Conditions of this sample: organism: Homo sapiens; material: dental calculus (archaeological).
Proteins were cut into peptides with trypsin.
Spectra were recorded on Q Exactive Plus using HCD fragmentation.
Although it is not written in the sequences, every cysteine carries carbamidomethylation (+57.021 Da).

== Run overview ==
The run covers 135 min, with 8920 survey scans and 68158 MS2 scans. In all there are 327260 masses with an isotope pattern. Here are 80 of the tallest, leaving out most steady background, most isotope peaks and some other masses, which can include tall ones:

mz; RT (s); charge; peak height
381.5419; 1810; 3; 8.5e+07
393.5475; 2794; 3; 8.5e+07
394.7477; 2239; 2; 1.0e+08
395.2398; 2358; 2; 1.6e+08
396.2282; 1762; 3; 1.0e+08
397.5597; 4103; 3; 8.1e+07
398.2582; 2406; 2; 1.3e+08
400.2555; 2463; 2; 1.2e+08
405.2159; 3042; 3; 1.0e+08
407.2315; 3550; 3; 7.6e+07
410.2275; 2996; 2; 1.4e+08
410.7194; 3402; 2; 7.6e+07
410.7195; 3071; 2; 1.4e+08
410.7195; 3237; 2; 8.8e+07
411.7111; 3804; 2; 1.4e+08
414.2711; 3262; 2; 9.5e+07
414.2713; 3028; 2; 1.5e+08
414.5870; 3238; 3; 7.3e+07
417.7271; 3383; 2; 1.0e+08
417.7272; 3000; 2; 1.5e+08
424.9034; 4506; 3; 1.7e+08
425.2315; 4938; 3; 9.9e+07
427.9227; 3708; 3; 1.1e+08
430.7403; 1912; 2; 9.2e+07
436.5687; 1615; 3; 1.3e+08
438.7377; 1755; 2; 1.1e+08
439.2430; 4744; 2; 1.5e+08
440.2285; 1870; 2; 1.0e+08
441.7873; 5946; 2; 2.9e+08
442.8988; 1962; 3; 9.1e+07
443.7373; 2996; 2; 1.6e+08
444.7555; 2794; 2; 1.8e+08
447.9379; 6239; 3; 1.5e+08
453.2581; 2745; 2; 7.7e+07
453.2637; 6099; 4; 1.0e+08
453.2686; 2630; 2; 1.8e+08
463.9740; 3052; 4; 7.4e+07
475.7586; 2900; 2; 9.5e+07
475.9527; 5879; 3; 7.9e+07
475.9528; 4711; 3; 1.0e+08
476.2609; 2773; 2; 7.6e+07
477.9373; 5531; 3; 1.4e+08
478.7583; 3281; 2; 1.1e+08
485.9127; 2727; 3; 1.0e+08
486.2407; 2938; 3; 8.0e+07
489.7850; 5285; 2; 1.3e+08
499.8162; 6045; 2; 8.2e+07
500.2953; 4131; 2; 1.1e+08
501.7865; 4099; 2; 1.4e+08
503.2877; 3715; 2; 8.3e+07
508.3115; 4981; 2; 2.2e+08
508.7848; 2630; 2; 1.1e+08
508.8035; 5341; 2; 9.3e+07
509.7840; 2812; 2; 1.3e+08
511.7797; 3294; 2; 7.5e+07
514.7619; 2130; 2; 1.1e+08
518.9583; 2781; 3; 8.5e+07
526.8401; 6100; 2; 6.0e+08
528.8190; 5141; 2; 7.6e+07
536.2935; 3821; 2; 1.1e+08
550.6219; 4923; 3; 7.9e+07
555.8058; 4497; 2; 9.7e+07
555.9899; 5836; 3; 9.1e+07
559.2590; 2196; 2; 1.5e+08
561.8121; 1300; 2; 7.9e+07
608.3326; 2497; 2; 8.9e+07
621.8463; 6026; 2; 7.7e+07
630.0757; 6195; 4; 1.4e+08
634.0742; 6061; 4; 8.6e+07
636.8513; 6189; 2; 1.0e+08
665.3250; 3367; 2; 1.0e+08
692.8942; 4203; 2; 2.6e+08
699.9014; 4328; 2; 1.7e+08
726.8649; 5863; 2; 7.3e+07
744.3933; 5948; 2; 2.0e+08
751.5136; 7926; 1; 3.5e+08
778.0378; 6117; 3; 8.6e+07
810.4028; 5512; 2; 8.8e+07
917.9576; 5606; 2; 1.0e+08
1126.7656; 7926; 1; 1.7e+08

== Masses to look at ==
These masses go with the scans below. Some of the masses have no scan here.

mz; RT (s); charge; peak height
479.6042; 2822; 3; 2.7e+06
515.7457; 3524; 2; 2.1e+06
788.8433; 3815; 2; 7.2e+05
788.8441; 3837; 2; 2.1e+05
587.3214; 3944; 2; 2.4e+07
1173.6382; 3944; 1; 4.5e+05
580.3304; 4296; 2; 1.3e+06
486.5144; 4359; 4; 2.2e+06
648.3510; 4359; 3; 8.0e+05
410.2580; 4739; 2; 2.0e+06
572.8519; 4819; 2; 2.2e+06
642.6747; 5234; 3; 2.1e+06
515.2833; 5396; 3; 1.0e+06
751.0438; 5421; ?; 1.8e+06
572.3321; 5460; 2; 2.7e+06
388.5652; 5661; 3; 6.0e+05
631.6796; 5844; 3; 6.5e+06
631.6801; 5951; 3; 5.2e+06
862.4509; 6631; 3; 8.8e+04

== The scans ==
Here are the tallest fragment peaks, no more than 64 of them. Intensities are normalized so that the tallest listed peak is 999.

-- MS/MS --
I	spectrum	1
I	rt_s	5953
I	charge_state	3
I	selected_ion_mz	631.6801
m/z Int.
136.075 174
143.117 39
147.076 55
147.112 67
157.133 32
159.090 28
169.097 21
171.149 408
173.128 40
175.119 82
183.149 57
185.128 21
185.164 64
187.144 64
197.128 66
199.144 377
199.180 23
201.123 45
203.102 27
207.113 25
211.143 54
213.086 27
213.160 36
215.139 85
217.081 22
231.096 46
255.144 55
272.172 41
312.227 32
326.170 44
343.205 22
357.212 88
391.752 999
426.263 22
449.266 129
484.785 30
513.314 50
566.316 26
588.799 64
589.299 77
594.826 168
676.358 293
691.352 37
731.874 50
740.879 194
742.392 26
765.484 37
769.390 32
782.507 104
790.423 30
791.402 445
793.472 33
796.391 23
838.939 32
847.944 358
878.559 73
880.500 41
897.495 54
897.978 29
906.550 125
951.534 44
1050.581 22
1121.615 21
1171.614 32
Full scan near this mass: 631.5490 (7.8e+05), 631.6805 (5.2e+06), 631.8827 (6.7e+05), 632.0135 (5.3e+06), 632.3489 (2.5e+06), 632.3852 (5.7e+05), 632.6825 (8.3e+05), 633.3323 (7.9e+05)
Ion assignments:
Y immonium: 136.075
internal LA-CO: 157.133
internal AP: 169.097
a2: 171.149
y1: 175.119
internal LA: 185.128
internal VI-CO: 185.164
internal IT-CO: 187.144
internal IT-H2O: 197.128
b2: 199.144
internal TE-CO: 203.102
internal TE-H2O: 213.086
internal VI: 213.160
internal IT: 215.139
internal TE: 231.096
y2-NH3: 255.144
y2: 272.172
b3: 312.227
y3: 343.205
y7²⁺: 391.752
y8²⁺: 449.266
y9²⁺: 484.785
y5: 513.314
y10²⁺: 566.316
y11²⁺: 594.826
y12²⁺: 676.358
y13-H2O²⁺: 731.874
y13²⁺: 740.879
y14²⁺: 791.402
y15-H2O²⁺: 838.939
y15²⁺: 847.944
y8-NH3: 880.500
y9-NH3: 951.534
y11-NH3: 1171.614
Suggested sequence: VVITEYGYADLRGLAPR
Certainty: 0.99

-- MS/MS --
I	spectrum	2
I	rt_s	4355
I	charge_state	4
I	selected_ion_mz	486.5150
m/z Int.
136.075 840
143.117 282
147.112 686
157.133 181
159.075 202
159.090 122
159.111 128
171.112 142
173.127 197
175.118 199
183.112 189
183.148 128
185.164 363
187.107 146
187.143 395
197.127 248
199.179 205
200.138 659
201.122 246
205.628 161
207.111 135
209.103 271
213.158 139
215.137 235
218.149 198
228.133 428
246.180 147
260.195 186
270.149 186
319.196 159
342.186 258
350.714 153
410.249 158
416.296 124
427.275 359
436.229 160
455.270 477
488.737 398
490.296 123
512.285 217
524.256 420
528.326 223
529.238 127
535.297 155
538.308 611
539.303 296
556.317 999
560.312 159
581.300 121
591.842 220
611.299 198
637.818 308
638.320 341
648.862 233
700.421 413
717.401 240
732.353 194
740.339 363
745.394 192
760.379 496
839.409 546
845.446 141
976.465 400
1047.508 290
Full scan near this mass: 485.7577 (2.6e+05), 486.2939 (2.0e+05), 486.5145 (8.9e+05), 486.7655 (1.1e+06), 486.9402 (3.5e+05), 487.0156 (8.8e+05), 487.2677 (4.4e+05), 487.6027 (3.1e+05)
Ion assignments:
Y immonium: 136.075
internal GI-CO: 143.117
y1: 147.112
internal GI: 171.112
internal IT-CO: 187.143
internal IT-H2O: 197.127
y2-H2O: 200.138
y2-NH3: 201.122
internal AH: 209.103
internal IT: 215.137
y2: 218.149
internal IN: 228.133
b5-NH3²⁺: 270.149
y3: 319.196
b3: 342.186
a4: 427.275
internal NIAH: 436.229
b4: 455.270
y8²⁺: 488.737
y9²⁺: 524.256
internal HVEY: 529.238
b5-H2O: 538.308
b5: 556.317
y5: 611.299
y11²⁺: 637.818
y11²⁺+i: 638.320
y6: 740.339
y7: 839.409
y8: 976.465
y9: 1047.508
Suggested sequence: QRGITINIAHVEYETAK
Certainty: 0.99

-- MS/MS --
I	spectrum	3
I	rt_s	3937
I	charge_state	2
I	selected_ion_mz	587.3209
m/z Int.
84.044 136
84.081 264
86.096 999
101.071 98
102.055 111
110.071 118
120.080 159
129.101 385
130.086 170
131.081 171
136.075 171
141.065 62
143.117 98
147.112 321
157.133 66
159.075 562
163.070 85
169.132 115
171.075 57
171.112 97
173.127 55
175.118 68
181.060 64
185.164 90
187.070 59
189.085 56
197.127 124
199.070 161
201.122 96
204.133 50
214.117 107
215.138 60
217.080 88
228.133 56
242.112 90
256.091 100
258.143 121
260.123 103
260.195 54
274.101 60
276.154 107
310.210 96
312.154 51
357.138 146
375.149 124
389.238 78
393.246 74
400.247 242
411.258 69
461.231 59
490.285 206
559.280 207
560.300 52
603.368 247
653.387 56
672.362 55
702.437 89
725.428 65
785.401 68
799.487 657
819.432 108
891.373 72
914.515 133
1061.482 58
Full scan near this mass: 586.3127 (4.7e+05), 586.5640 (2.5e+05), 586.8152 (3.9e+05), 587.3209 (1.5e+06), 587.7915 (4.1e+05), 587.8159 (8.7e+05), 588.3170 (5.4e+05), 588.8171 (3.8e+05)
Ion assignments:
E-H2O immonium: 84.044
K-NH3 immonium: 84.081
L/I immonium: 86.096
E immonium: 102.055
y1-H2O: 129.101
y1-NH3: 130.086
a2: 131.081
b2-H2O: 141.065
y1: 147.112
b2: 159.075
internal PV-CO: 169.132
internal TD-CO: 189.085
internal PV: 197.127
internal TD-H2O: 199.070
internal LT: 215.138
internal TD: 217.080
b3-H2O: 242.112
internal GTD-H2O: 256.091
y2-H2O: 258.143
b3: 260.123
internal GTD: 274.101
y2: 276.154
internal PVL: 310.210
internal DPV: 312.154
b4-H2O: 357.138
b4: 375.149
y3: 389.238
y7²⁺: 400.247
internal PVLT: 411.258
y4: 490.285
y5: 603.368
internal PVLTLE: 653.387
y6: 702.437
b8: 785.401
y7: 799.487
y8: 914.515
Suggested sequence: TGTDPVLTLEK
Certainty: 0.99

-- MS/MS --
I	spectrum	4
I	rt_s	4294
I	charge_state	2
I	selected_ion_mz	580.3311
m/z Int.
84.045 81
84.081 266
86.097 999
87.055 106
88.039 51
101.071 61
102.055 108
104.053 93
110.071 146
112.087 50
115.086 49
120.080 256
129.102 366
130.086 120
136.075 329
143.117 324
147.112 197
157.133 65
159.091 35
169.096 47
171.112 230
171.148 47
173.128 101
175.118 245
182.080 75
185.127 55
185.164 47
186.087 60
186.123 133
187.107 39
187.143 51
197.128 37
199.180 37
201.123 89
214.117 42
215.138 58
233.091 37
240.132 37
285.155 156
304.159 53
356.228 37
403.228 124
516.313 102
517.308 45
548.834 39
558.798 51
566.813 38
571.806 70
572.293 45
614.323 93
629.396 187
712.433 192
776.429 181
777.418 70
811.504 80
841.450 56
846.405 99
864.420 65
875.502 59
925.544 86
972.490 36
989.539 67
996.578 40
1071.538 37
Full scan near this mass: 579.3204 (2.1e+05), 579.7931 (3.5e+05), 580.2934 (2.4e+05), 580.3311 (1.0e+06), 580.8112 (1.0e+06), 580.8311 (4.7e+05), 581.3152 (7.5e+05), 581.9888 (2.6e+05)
Ion assignments:
E-H2O immonium: 84.045
L/I immonium: 86.097
N immonium: 87.055
E immonium: 102.055
M immonium: 104.053
R-NH3 immonium: 112.087
a2: 143.117
b2: 171.112
y1: 175.118
b3: 285.155
y2: 304.159
y3: 403.228
y4: 516.313
y5: 629.396
y6-CH4SO: 712.433
y6: 776.429
y7-CH4SO: 811.504
y7: 875.502
y8-CH4SO: 925.544
y8: 989.539
y9-CH4SO: 996.578
Suggested sequence: VANVM(ox)LIVER
Certainty: 0.99

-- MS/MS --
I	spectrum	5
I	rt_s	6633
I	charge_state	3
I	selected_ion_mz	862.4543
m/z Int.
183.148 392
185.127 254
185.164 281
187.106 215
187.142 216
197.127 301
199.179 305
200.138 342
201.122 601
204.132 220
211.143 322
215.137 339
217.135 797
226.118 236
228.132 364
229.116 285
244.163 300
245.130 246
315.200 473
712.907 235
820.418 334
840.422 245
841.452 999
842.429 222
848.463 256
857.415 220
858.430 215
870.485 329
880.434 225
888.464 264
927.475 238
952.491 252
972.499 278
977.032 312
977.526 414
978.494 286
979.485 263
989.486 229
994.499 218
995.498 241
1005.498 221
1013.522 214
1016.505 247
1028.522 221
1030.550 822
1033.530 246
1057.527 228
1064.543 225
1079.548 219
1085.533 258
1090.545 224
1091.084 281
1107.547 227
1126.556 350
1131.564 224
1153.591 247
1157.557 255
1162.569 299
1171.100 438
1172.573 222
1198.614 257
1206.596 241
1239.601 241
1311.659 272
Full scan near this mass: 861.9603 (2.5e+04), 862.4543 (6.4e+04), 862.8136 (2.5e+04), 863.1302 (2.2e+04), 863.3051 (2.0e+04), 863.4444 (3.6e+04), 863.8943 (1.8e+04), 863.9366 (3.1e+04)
Ion assignments:
y2-H2O: 200.138
y2-NH3: 201.122
a2: 217.135
b2: 245.130
y3: 315.200
y8: 820.418
y16²⁺: 870.485
y18²⁺: 977.032
y18²⁺+i: 977.526
y10-NH3: 1013.522
y10: 1030.550
b19²⁺: 1085.533
y20²⁺: 1091.084
y21²⁺: 1171.100
Suggested sequence: MLCDINVPRTEIIPLTTAMTPAK
Certainty: 0.90

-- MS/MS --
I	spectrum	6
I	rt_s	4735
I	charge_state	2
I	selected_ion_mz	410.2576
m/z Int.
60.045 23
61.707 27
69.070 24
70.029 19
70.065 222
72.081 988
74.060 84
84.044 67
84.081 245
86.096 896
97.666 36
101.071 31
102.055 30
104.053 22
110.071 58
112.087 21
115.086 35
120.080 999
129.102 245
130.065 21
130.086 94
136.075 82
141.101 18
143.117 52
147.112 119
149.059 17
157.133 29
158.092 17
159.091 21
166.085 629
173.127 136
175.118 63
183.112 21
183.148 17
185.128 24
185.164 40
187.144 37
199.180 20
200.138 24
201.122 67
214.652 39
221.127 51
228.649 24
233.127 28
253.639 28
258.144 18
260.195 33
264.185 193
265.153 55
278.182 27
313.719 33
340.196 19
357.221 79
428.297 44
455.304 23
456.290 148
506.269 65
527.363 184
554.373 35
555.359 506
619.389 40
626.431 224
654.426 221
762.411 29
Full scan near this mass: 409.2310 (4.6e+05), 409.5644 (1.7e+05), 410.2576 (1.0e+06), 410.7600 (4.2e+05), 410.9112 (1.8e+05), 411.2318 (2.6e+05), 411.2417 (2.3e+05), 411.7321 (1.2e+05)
Ion assignments:
V immonium: 72.081
a1: 74.060
R-NH3 immonium: 112.087
F immonium: 120.080
y1: 166.085
a2: 173.127
b2-H2O: 183.112
b2: 201.122
b4²⁺: 228.649
y2: 265.153
b5²⁺: 278.182
b3-NH3: 340.196
b3: 357.221
a4: 428.297
b4: 456.290
a5: 527.363
b5: 555.359
y5: 619.389
a6: 626.431
b6: 654.426
Suggested sequence: TVRVVVF
Certainty: 0.90

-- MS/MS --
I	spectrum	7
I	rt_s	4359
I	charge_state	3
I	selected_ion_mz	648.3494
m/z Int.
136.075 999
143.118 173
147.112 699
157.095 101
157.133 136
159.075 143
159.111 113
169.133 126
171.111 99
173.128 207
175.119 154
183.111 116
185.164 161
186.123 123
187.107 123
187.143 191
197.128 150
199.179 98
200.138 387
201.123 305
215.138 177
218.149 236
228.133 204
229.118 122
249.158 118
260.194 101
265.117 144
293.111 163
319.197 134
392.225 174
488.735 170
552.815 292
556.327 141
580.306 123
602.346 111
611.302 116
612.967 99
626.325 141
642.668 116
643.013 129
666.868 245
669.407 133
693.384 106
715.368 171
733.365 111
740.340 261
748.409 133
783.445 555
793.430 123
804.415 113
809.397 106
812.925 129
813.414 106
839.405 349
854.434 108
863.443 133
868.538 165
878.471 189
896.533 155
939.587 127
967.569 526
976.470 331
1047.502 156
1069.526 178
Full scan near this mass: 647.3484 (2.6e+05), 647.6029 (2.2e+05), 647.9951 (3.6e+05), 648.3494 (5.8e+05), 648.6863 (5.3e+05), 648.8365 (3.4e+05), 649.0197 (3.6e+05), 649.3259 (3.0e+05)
The same neutral mass as scan 2, in a different charge state and at about the same time. The peaks in common include scan 2's y2, y3, y5, y6, y7, y8, y8²⁺ and y9.
Ion assignments:
Y immonium: 136.075
internal GI-CO: 143.118
y1: 147.112
internal GI: 171.111
internal IT-CO: 187.143
internal IT-H2O: 197.128
y2-H2O: 200.138
y2-NH3: 201.123
internal IT: 215.138
y2: 218.149
internal IN: 228.133
internal VE: 229.118
internal EY-CO: 265.117
internal EY: 293.111
y3: 319.197
b7²⁺: 392.225
y8²⁺: 488.735
b10²⁺: 552.815
b5: 556.327
b11²⁺: 602.346
y5: 611.302
precursor-NH3³⁺: 642.668
b12²⁺: 666.868
b6: 669.407
y6: 740.340
b13²⁺: 748.409
b7: 783.445
b14-NH3²⁺: 804.415
b14²⁺: 812.925
y7: 839.405
b15-H2O²⁺: 854.434
b15²⁺: 863.443
a8: 868.538
b8: 896.533
b9: 967.569
y8: 976.470
y9: 1047.502
Suggested sequence: QRGITINIAHVEYETAK
Certainty: 0.98

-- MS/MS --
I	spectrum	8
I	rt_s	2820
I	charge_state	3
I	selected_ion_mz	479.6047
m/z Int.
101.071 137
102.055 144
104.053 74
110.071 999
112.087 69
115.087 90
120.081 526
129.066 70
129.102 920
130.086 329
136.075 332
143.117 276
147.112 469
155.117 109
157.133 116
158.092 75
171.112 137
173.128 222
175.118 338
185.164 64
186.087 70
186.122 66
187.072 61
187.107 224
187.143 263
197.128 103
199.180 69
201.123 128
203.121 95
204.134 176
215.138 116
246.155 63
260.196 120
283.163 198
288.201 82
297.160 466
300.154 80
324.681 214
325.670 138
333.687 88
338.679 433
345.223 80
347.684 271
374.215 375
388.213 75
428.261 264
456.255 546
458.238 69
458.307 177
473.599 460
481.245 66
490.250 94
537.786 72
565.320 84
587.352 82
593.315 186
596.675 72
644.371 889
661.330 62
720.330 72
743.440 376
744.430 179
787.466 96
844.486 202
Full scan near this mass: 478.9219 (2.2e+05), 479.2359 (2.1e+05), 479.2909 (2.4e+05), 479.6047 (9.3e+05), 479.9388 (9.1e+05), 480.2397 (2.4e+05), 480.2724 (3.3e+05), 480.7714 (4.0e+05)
Ion assignments:
E immonium: 102.055
H immonium: 110.071
R-NH3 immonium: 112.087
internal GI-CO: 143.117
y1-NH3: 158.092
internal GI: 171.112
internal TV-CO: 173.128
y1: 175.118
internal EG: 187.072
internal TV: 201.123
y2: 246.155
b5²⁺: 297.160
internal EGI: 300.154
b6-H2O²⁺: 338.679
y3: 345.223
b6²⁺: 347.684
b7-H2O²⁺: 388.213
a4: 428.261
b4: 456.255
y4: 458.307
precursor-H2O³⁺: 473.599
b9-H2O²⁺: 481.245
b9²⁺: 490.250
b10-H2O²⁺: 537.786
a5: 565.320
y5: 587.352
b5: 593.315
y6: 644.371
y7: 743.440
y8: 844.486
Suggested sequence: REGIHTVGELVAR
Certainty: 0.99

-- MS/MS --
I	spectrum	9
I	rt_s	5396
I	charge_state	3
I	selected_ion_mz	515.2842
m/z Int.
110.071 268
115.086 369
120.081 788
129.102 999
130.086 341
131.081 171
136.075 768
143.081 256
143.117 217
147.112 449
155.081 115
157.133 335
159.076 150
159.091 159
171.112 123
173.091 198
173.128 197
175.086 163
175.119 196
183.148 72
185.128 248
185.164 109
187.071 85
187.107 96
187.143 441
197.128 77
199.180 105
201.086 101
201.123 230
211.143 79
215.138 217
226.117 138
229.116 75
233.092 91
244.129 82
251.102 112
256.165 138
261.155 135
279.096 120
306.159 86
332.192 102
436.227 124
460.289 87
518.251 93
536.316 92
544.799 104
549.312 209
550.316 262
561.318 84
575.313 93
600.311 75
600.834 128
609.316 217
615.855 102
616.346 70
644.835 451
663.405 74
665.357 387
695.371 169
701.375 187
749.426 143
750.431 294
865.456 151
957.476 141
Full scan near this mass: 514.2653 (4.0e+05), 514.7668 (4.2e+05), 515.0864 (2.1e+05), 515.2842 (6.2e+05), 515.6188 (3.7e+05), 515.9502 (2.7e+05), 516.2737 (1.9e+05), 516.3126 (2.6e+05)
Ion assignments:
a2: 115.086
y1-H2O: 129.102
y1-NH3: 130.086
y2²⁺: 131.081
b2: 143.081
y1: 147.112
y2-NH3: 244.129
b3: 256.165
y2: 261.155
y3: 332.192
y5: 518.251
y10²⁺: 544.799
y11-H2O²⁺: 600.311
y11²⁺: 609.316
y12²⁺: 644.835
y13²⁺: 701.375
Suggested sequence: AALAEAMRLVGEANK
Certainty: 0.85

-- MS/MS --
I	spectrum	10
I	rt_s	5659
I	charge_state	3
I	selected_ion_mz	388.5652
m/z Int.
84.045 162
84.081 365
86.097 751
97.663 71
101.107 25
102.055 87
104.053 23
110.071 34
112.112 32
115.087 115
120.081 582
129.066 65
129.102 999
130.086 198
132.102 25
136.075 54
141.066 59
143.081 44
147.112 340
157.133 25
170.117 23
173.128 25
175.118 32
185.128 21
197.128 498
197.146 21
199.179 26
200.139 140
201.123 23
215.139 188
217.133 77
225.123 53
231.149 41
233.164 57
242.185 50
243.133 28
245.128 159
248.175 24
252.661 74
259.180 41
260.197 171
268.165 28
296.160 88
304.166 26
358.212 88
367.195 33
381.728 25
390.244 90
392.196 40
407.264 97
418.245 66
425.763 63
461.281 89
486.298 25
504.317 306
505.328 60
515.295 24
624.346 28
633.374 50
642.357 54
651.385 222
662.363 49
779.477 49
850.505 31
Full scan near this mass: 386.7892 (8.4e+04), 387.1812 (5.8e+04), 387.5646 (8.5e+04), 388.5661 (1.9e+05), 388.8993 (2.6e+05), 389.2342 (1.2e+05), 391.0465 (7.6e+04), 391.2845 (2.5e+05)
Ion assignments:
E-H2O immonium: 84.045
K-NH3 immonium: 84.081
L/I immonium: 86.097
K immonium: 101.107
a1: 102.055
internal AA-CO: 115.087
F immonium: 120.081
y1-H2O: 129.102
y1-NH3: 130.086
internal AA: 143.081
y1: 147.112
internal LA-CO: 157.133
internal LA: 185.128
internal AK: 200.139
a2: 215.139
internal FP-CO: 217.133
b2-H2O: 225.123
y2-H2O: 242.185
b2: 243.133
internal FP: 245.128
y4²⁺: 252.661
y2: 260.197
b3-H2O: 296.160
internal PFL: 358.212
b4-H2O: 367.195
y6-NH3²⁺: 381.728
y6²⁺: 390.244
internal FPF: 392.196
y3: 407.264
internal AAKF: 418.245
y7²⁺: 425.763
y8²⁺: 461.281
y4: 504.317
b6-H2O: 642.357
y5: 651.385
y6: 779.477
Suggested sequence: ELAAKFPFLK
Certainty: 0.99

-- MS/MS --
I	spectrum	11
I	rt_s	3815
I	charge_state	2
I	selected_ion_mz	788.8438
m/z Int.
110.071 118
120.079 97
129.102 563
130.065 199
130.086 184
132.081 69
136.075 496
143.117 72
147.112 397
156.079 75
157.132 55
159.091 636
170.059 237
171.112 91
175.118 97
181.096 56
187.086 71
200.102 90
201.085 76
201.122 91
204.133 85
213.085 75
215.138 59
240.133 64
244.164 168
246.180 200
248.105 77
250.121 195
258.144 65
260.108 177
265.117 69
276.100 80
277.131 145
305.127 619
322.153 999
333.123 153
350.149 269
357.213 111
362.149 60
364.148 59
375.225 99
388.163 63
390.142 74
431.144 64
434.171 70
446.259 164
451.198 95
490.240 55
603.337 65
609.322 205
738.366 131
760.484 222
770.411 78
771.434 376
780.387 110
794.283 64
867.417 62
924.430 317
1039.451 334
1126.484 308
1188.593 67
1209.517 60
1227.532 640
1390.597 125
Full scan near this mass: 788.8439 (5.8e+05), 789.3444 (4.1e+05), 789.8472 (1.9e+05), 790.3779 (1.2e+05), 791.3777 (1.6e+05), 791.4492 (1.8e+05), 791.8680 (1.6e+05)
Ion assignments:
y1-H2O: 129.102
y1-NH3: 130.086
Y immonium: 136.075
y1: 147.112
W immonium: 159.091
internal AE: 201.085
y2: 246.180
internal YT: 265.117
a2: 322.153
b2: 350.149
y3-H2O: 357.213
internal EYA: 364.148
y3: 375.225
y4: 446.259
b3: 451.198
y5: 609.322
y6: 738.366
y7: 867.417
y8: 924.430
y9: 1039.451
y10: 1126.484
y11-H2O: 1209.517
y11: 1227.532
y12: 1390.597
Suggested sequence: WYTSDGEEYAEVK
Certainty: 0.99

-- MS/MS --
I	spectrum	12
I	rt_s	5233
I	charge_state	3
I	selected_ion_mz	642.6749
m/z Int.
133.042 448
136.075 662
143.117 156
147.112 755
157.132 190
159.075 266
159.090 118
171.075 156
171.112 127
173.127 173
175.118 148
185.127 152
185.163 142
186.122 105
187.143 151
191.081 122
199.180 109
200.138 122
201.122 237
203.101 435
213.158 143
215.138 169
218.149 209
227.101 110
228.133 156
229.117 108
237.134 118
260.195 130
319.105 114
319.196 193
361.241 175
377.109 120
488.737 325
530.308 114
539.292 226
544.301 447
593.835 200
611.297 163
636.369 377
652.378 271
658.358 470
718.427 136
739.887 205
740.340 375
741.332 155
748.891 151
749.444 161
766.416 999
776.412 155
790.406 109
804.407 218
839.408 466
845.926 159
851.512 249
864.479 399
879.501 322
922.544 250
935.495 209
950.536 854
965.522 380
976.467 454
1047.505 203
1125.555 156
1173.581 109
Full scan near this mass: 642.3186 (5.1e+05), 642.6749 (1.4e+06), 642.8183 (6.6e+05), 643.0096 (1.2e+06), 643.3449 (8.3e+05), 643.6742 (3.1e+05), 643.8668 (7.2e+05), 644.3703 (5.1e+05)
Against scan 7, this peptide measures about 17.02 Da lighter. Shared peaks include scan 7's y2, y3, y5, y6, y7, y8, y8²⁺ and y9. Moved by the same mass: that scan's b5 to 539.292, b6 to 652.378, b7 to 766.416, b8 to 879.501, b9 to 950.536.
Ion assignments:
Y immonium: 136.075
internal GI-CO: 143.117
y1: 147.112
internal IA-CO: 157.132
internal GI: 171.112
internal IA: 185.127
internal IT-CO: 187.143
y2-H2O: 200.138
y2-NH3: 201.122
internal IT: 215.138
y2: 218.149
internal IN: 228.133
internal VE: 229.117
internal HV: 237.134
y3: 319.196
y8²⁺: 488.737
b5: 539.292
b10²⁺: 544.301
b11²⁺: 593.835
y5: 611.297
b6: 652.378
b12²⁺: 658.358
b13²⁺: 739.887
y6: 740.340
b7: 766.416
b14²⁺: 804.407
y7: 839.408
b15-H2O²⁺: 845.926
b8: 879.501
a9: 922.544
b9: 950.536
y8: 976.467
y9: 1047.505
Suggested sequence: (pyro)-QRGITINIAHVEYETAK
Certainty: 0.99

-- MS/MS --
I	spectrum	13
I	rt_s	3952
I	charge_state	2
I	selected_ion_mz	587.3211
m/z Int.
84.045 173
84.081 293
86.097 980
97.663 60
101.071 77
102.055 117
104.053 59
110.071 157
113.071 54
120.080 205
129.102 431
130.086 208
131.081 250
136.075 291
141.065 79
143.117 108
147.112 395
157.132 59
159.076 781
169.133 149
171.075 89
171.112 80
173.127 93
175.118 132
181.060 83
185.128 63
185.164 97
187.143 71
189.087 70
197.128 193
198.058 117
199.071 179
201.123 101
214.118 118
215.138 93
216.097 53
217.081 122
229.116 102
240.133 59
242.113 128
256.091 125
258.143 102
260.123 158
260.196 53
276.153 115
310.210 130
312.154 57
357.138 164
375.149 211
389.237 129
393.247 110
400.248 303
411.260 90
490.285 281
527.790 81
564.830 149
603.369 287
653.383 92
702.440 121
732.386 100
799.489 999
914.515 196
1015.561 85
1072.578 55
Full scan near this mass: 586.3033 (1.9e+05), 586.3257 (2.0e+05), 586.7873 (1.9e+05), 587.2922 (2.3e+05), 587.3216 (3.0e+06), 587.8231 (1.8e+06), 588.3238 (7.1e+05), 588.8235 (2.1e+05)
Same precursor as scan 3 and at about the same time. Recurring here: that scan's y2, y3, y4, y5, y6, y7, y7²⁺ and y8.
Ion assignments:
E-H2O immonium: 84.045
K-NH3 immonium: 84.081
L/I immonium: 86.097
E immonium: 102.055
y1-H2O: 129.102
y1-NH3: 130.086
a2: 131.081
b2-H2O: 141.065
y1: 147.112
b2: 159.076
internal PV-CO: 169.133
internal LT-CO: 187.143
internal TD-CO: 189.087
internal PV: 197.128
internal TD-H2O: 199.071
internal LT: 215.138
internal TD: 217.081
b3-H2O: 242.113
y2-H2O: 258.143
b3: 260.123
y2: 276.153
internal PVL: 310.210
internal DPV: 312.154
b4-H2O: 357.138
b4: 375.149
y3: 389.237
y7²⁺: 400.248
internal PVLT: 411.260
y4: 490.285
y10-H2O²⁺: 527.790
y5: 603.369
internal PVLTLE: 653.383
y6: 702.440
y7: 799.489
y8: 914.515
y9: 1015.561
y10: 1072.578
Suggested sequence: TGTDPVLTLEK
Certainty: 0.99

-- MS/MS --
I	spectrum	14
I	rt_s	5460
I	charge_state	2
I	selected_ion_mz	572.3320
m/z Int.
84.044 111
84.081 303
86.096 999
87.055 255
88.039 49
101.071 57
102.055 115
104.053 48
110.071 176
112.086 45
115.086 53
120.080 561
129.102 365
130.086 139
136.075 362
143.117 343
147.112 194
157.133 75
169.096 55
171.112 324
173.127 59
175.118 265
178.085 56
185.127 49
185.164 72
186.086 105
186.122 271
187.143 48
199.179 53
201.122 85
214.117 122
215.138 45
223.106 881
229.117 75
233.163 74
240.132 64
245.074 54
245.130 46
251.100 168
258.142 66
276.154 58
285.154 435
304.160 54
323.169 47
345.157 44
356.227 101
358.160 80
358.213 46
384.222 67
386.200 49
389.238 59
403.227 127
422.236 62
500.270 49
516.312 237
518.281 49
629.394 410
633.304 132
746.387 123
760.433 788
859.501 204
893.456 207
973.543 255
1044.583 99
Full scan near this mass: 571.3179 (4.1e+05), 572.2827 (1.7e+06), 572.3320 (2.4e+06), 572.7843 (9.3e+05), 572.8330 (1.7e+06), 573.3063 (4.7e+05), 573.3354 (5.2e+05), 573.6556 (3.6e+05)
Relative to scan 4, this peptide measures about 16.00 Da lighter. The peaks in common include that scan's b2, b3, y1, y2, y3, y4 and y5. Shifted by that mass: scan 4's y6 to 760.433, y7 to 859.501, y8 to 973.543.
Ion assignments:
E-H2O immonium: 84.044
L/I immonium: 86.096
N immonium: 87.055
E immonium: 102.055
M immonium: 104.053
R-NH3 immonium: 112.086
a2: 143.117
b2: 171.112
y1: 175.118
internal AN: 186.086
internal NV-CO: 186.122
internal VE-CO: 201.122
internal NV: 214.117
internal VE: 229.117
internal ML: 245.130
b3: 285.154
y2: 304.160
internal NVM: 345.157
a4: 356.227
internal MLI: 358.213
b4: 384.222
y3-NH3: 386.200
y3: 403.227
y4: 516.312
y5: 629.394
y6: 760.433
y7: 859.501
y8: 973.543
y9: 1044.583
Suggested sequence: VANVMLIVER
Certainty: 0.99

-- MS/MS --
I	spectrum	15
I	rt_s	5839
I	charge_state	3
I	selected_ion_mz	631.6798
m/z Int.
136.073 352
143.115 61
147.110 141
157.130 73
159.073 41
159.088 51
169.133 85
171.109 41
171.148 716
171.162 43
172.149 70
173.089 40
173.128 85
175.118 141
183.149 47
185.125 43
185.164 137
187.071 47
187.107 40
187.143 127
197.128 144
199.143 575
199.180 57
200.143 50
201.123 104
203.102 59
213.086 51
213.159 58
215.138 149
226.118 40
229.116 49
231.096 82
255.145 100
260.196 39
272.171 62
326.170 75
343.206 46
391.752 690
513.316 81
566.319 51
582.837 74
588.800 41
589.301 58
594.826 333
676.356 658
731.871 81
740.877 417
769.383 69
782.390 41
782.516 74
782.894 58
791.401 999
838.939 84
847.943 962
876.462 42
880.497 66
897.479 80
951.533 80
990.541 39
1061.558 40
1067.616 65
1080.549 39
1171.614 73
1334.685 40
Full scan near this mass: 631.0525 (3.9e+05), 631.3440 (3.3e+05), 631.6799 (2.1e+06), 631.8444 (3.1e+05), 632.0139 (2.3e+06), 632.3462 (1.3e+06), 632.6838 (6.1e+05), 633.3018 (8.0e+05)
Same precursor as scan 1, but 2 min earlier. The peaks in common include that scan's y5, y7²⁺, y10²⁺, y11²⁺, y12²⁺, y13²⁺, y14²⁺ and y15²⁺.
Ion assignments:
Y immonium: 136.073
a2: 171.148
y1: 175.118
internal VI-CO: 185.164
internal AD: 187.071
internal IT-CO: 187.143
internal IT-H2O: 197.128
b2: 199.143
internal DL-CO: 201.123
internal TE-CO: 203.102
internal TE-H2O: 213.086
internal VI: 213.159
internal IT: 215.138
internal DL: 229.116
internal TE: 231.096
y2-NH3: 255.145
y2: 272.171
y3: 343.206
y7²⁺: 391.752
y5: 513.316
y10²⁺: 566.319
y11²⁺: 594.826
y12²⁺: 676.356
y13-H2O²⁺: 731.871
y13²⁺: 740.877
y14-H2O²⁺: 782.390
y14-NH3²⁺: 782.894
y14²⁺: 791.401
y15-H2O²⁺: 838.939
y15²⁺: 847.943
y8-NH3: 880.497
y16²⁺: 897.479
y9-NH3: 951.533
y11-NH3: 1171.614
y12-NH3: 1334.685
Suggested sequence: VVITEYGYADLRGLAPR
Certainty: 0.99

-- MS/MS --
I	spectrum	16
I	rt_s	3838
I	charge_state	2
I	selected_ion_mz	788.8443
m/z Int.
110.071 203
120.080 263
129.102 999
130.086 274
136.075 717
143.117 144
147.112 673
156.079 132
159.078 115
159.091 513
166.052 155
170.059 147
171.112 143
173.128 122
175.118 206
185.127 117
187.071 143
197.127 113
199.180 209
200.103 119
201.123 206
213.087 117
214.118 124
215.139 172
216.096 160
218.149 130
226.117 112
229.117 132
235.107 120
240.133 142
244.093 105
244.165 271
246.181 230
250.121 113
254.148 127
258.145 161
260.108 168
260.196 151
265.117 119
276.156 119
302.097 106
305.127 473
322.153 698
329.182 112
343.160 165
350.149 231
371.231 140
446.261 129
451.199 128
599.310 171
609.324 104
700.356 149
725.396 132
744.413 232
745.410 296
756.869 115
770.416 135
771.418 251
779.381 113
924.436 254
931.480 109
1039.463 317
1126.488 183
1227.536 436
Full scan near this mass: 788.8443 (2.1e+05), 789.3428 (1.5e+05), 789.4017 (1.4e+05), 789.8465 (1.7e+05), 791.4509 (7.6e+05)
The same precursor as scan 11 and at about the same time. The peaks in common include that scan's y1, y2, y4, y5, y8, y9, y10 and y11.
Ion assignments:
y1-H2O: 129.102
y1-NH3: 130.086
Y immonium: 136.075
y1: 147.112
W immonium: 159.091
y2: 246.181
internal DGE: 302.097
a2: 322.153
b2: 350.149
y4: 446.261
b3: 451.199
y5: 609.324
y8: 924.436
y9: 1039.463
y10: 1126.488
y11: 1227.536
Suggested sequence: WYTSDGEEYAEVK
Certainty: 0.99

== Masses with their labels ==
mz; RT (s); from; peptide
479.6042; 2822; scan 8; REGIHTVGELVAR
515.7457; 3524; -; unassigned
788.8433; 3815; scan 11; WYTSDGEEYAEVK
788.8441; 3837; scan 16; WYTSDGEEYAEVK
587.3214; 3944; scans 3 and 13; TGTDPVLTLEK
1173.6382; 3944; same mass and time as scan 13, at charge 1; TGTDPVLTLEK
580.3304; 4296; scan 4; VANVM(ox)LIVER
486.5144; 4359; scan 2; QRGITINIAHVEYETAK
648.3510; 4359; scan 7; QRGITINIAHVEYETAK
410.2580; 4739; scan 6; TVRVVVF
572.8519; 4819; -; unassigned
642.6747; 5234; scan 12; (pyro)-QRGITINIAHVEYETAK
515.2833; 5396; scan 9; AALAEAMRLVGEANK
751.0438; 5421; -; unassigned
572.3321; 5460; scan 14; VANVMLIVER
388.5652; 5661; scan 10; ELAAKFPFLK
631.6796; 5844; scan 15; VVITEYGYADLRGLAPR
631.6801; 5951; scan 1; VVITEYGYADLRGLAPR
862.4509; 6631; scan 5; MLCDINVPRTEIIPLTTAMTPAK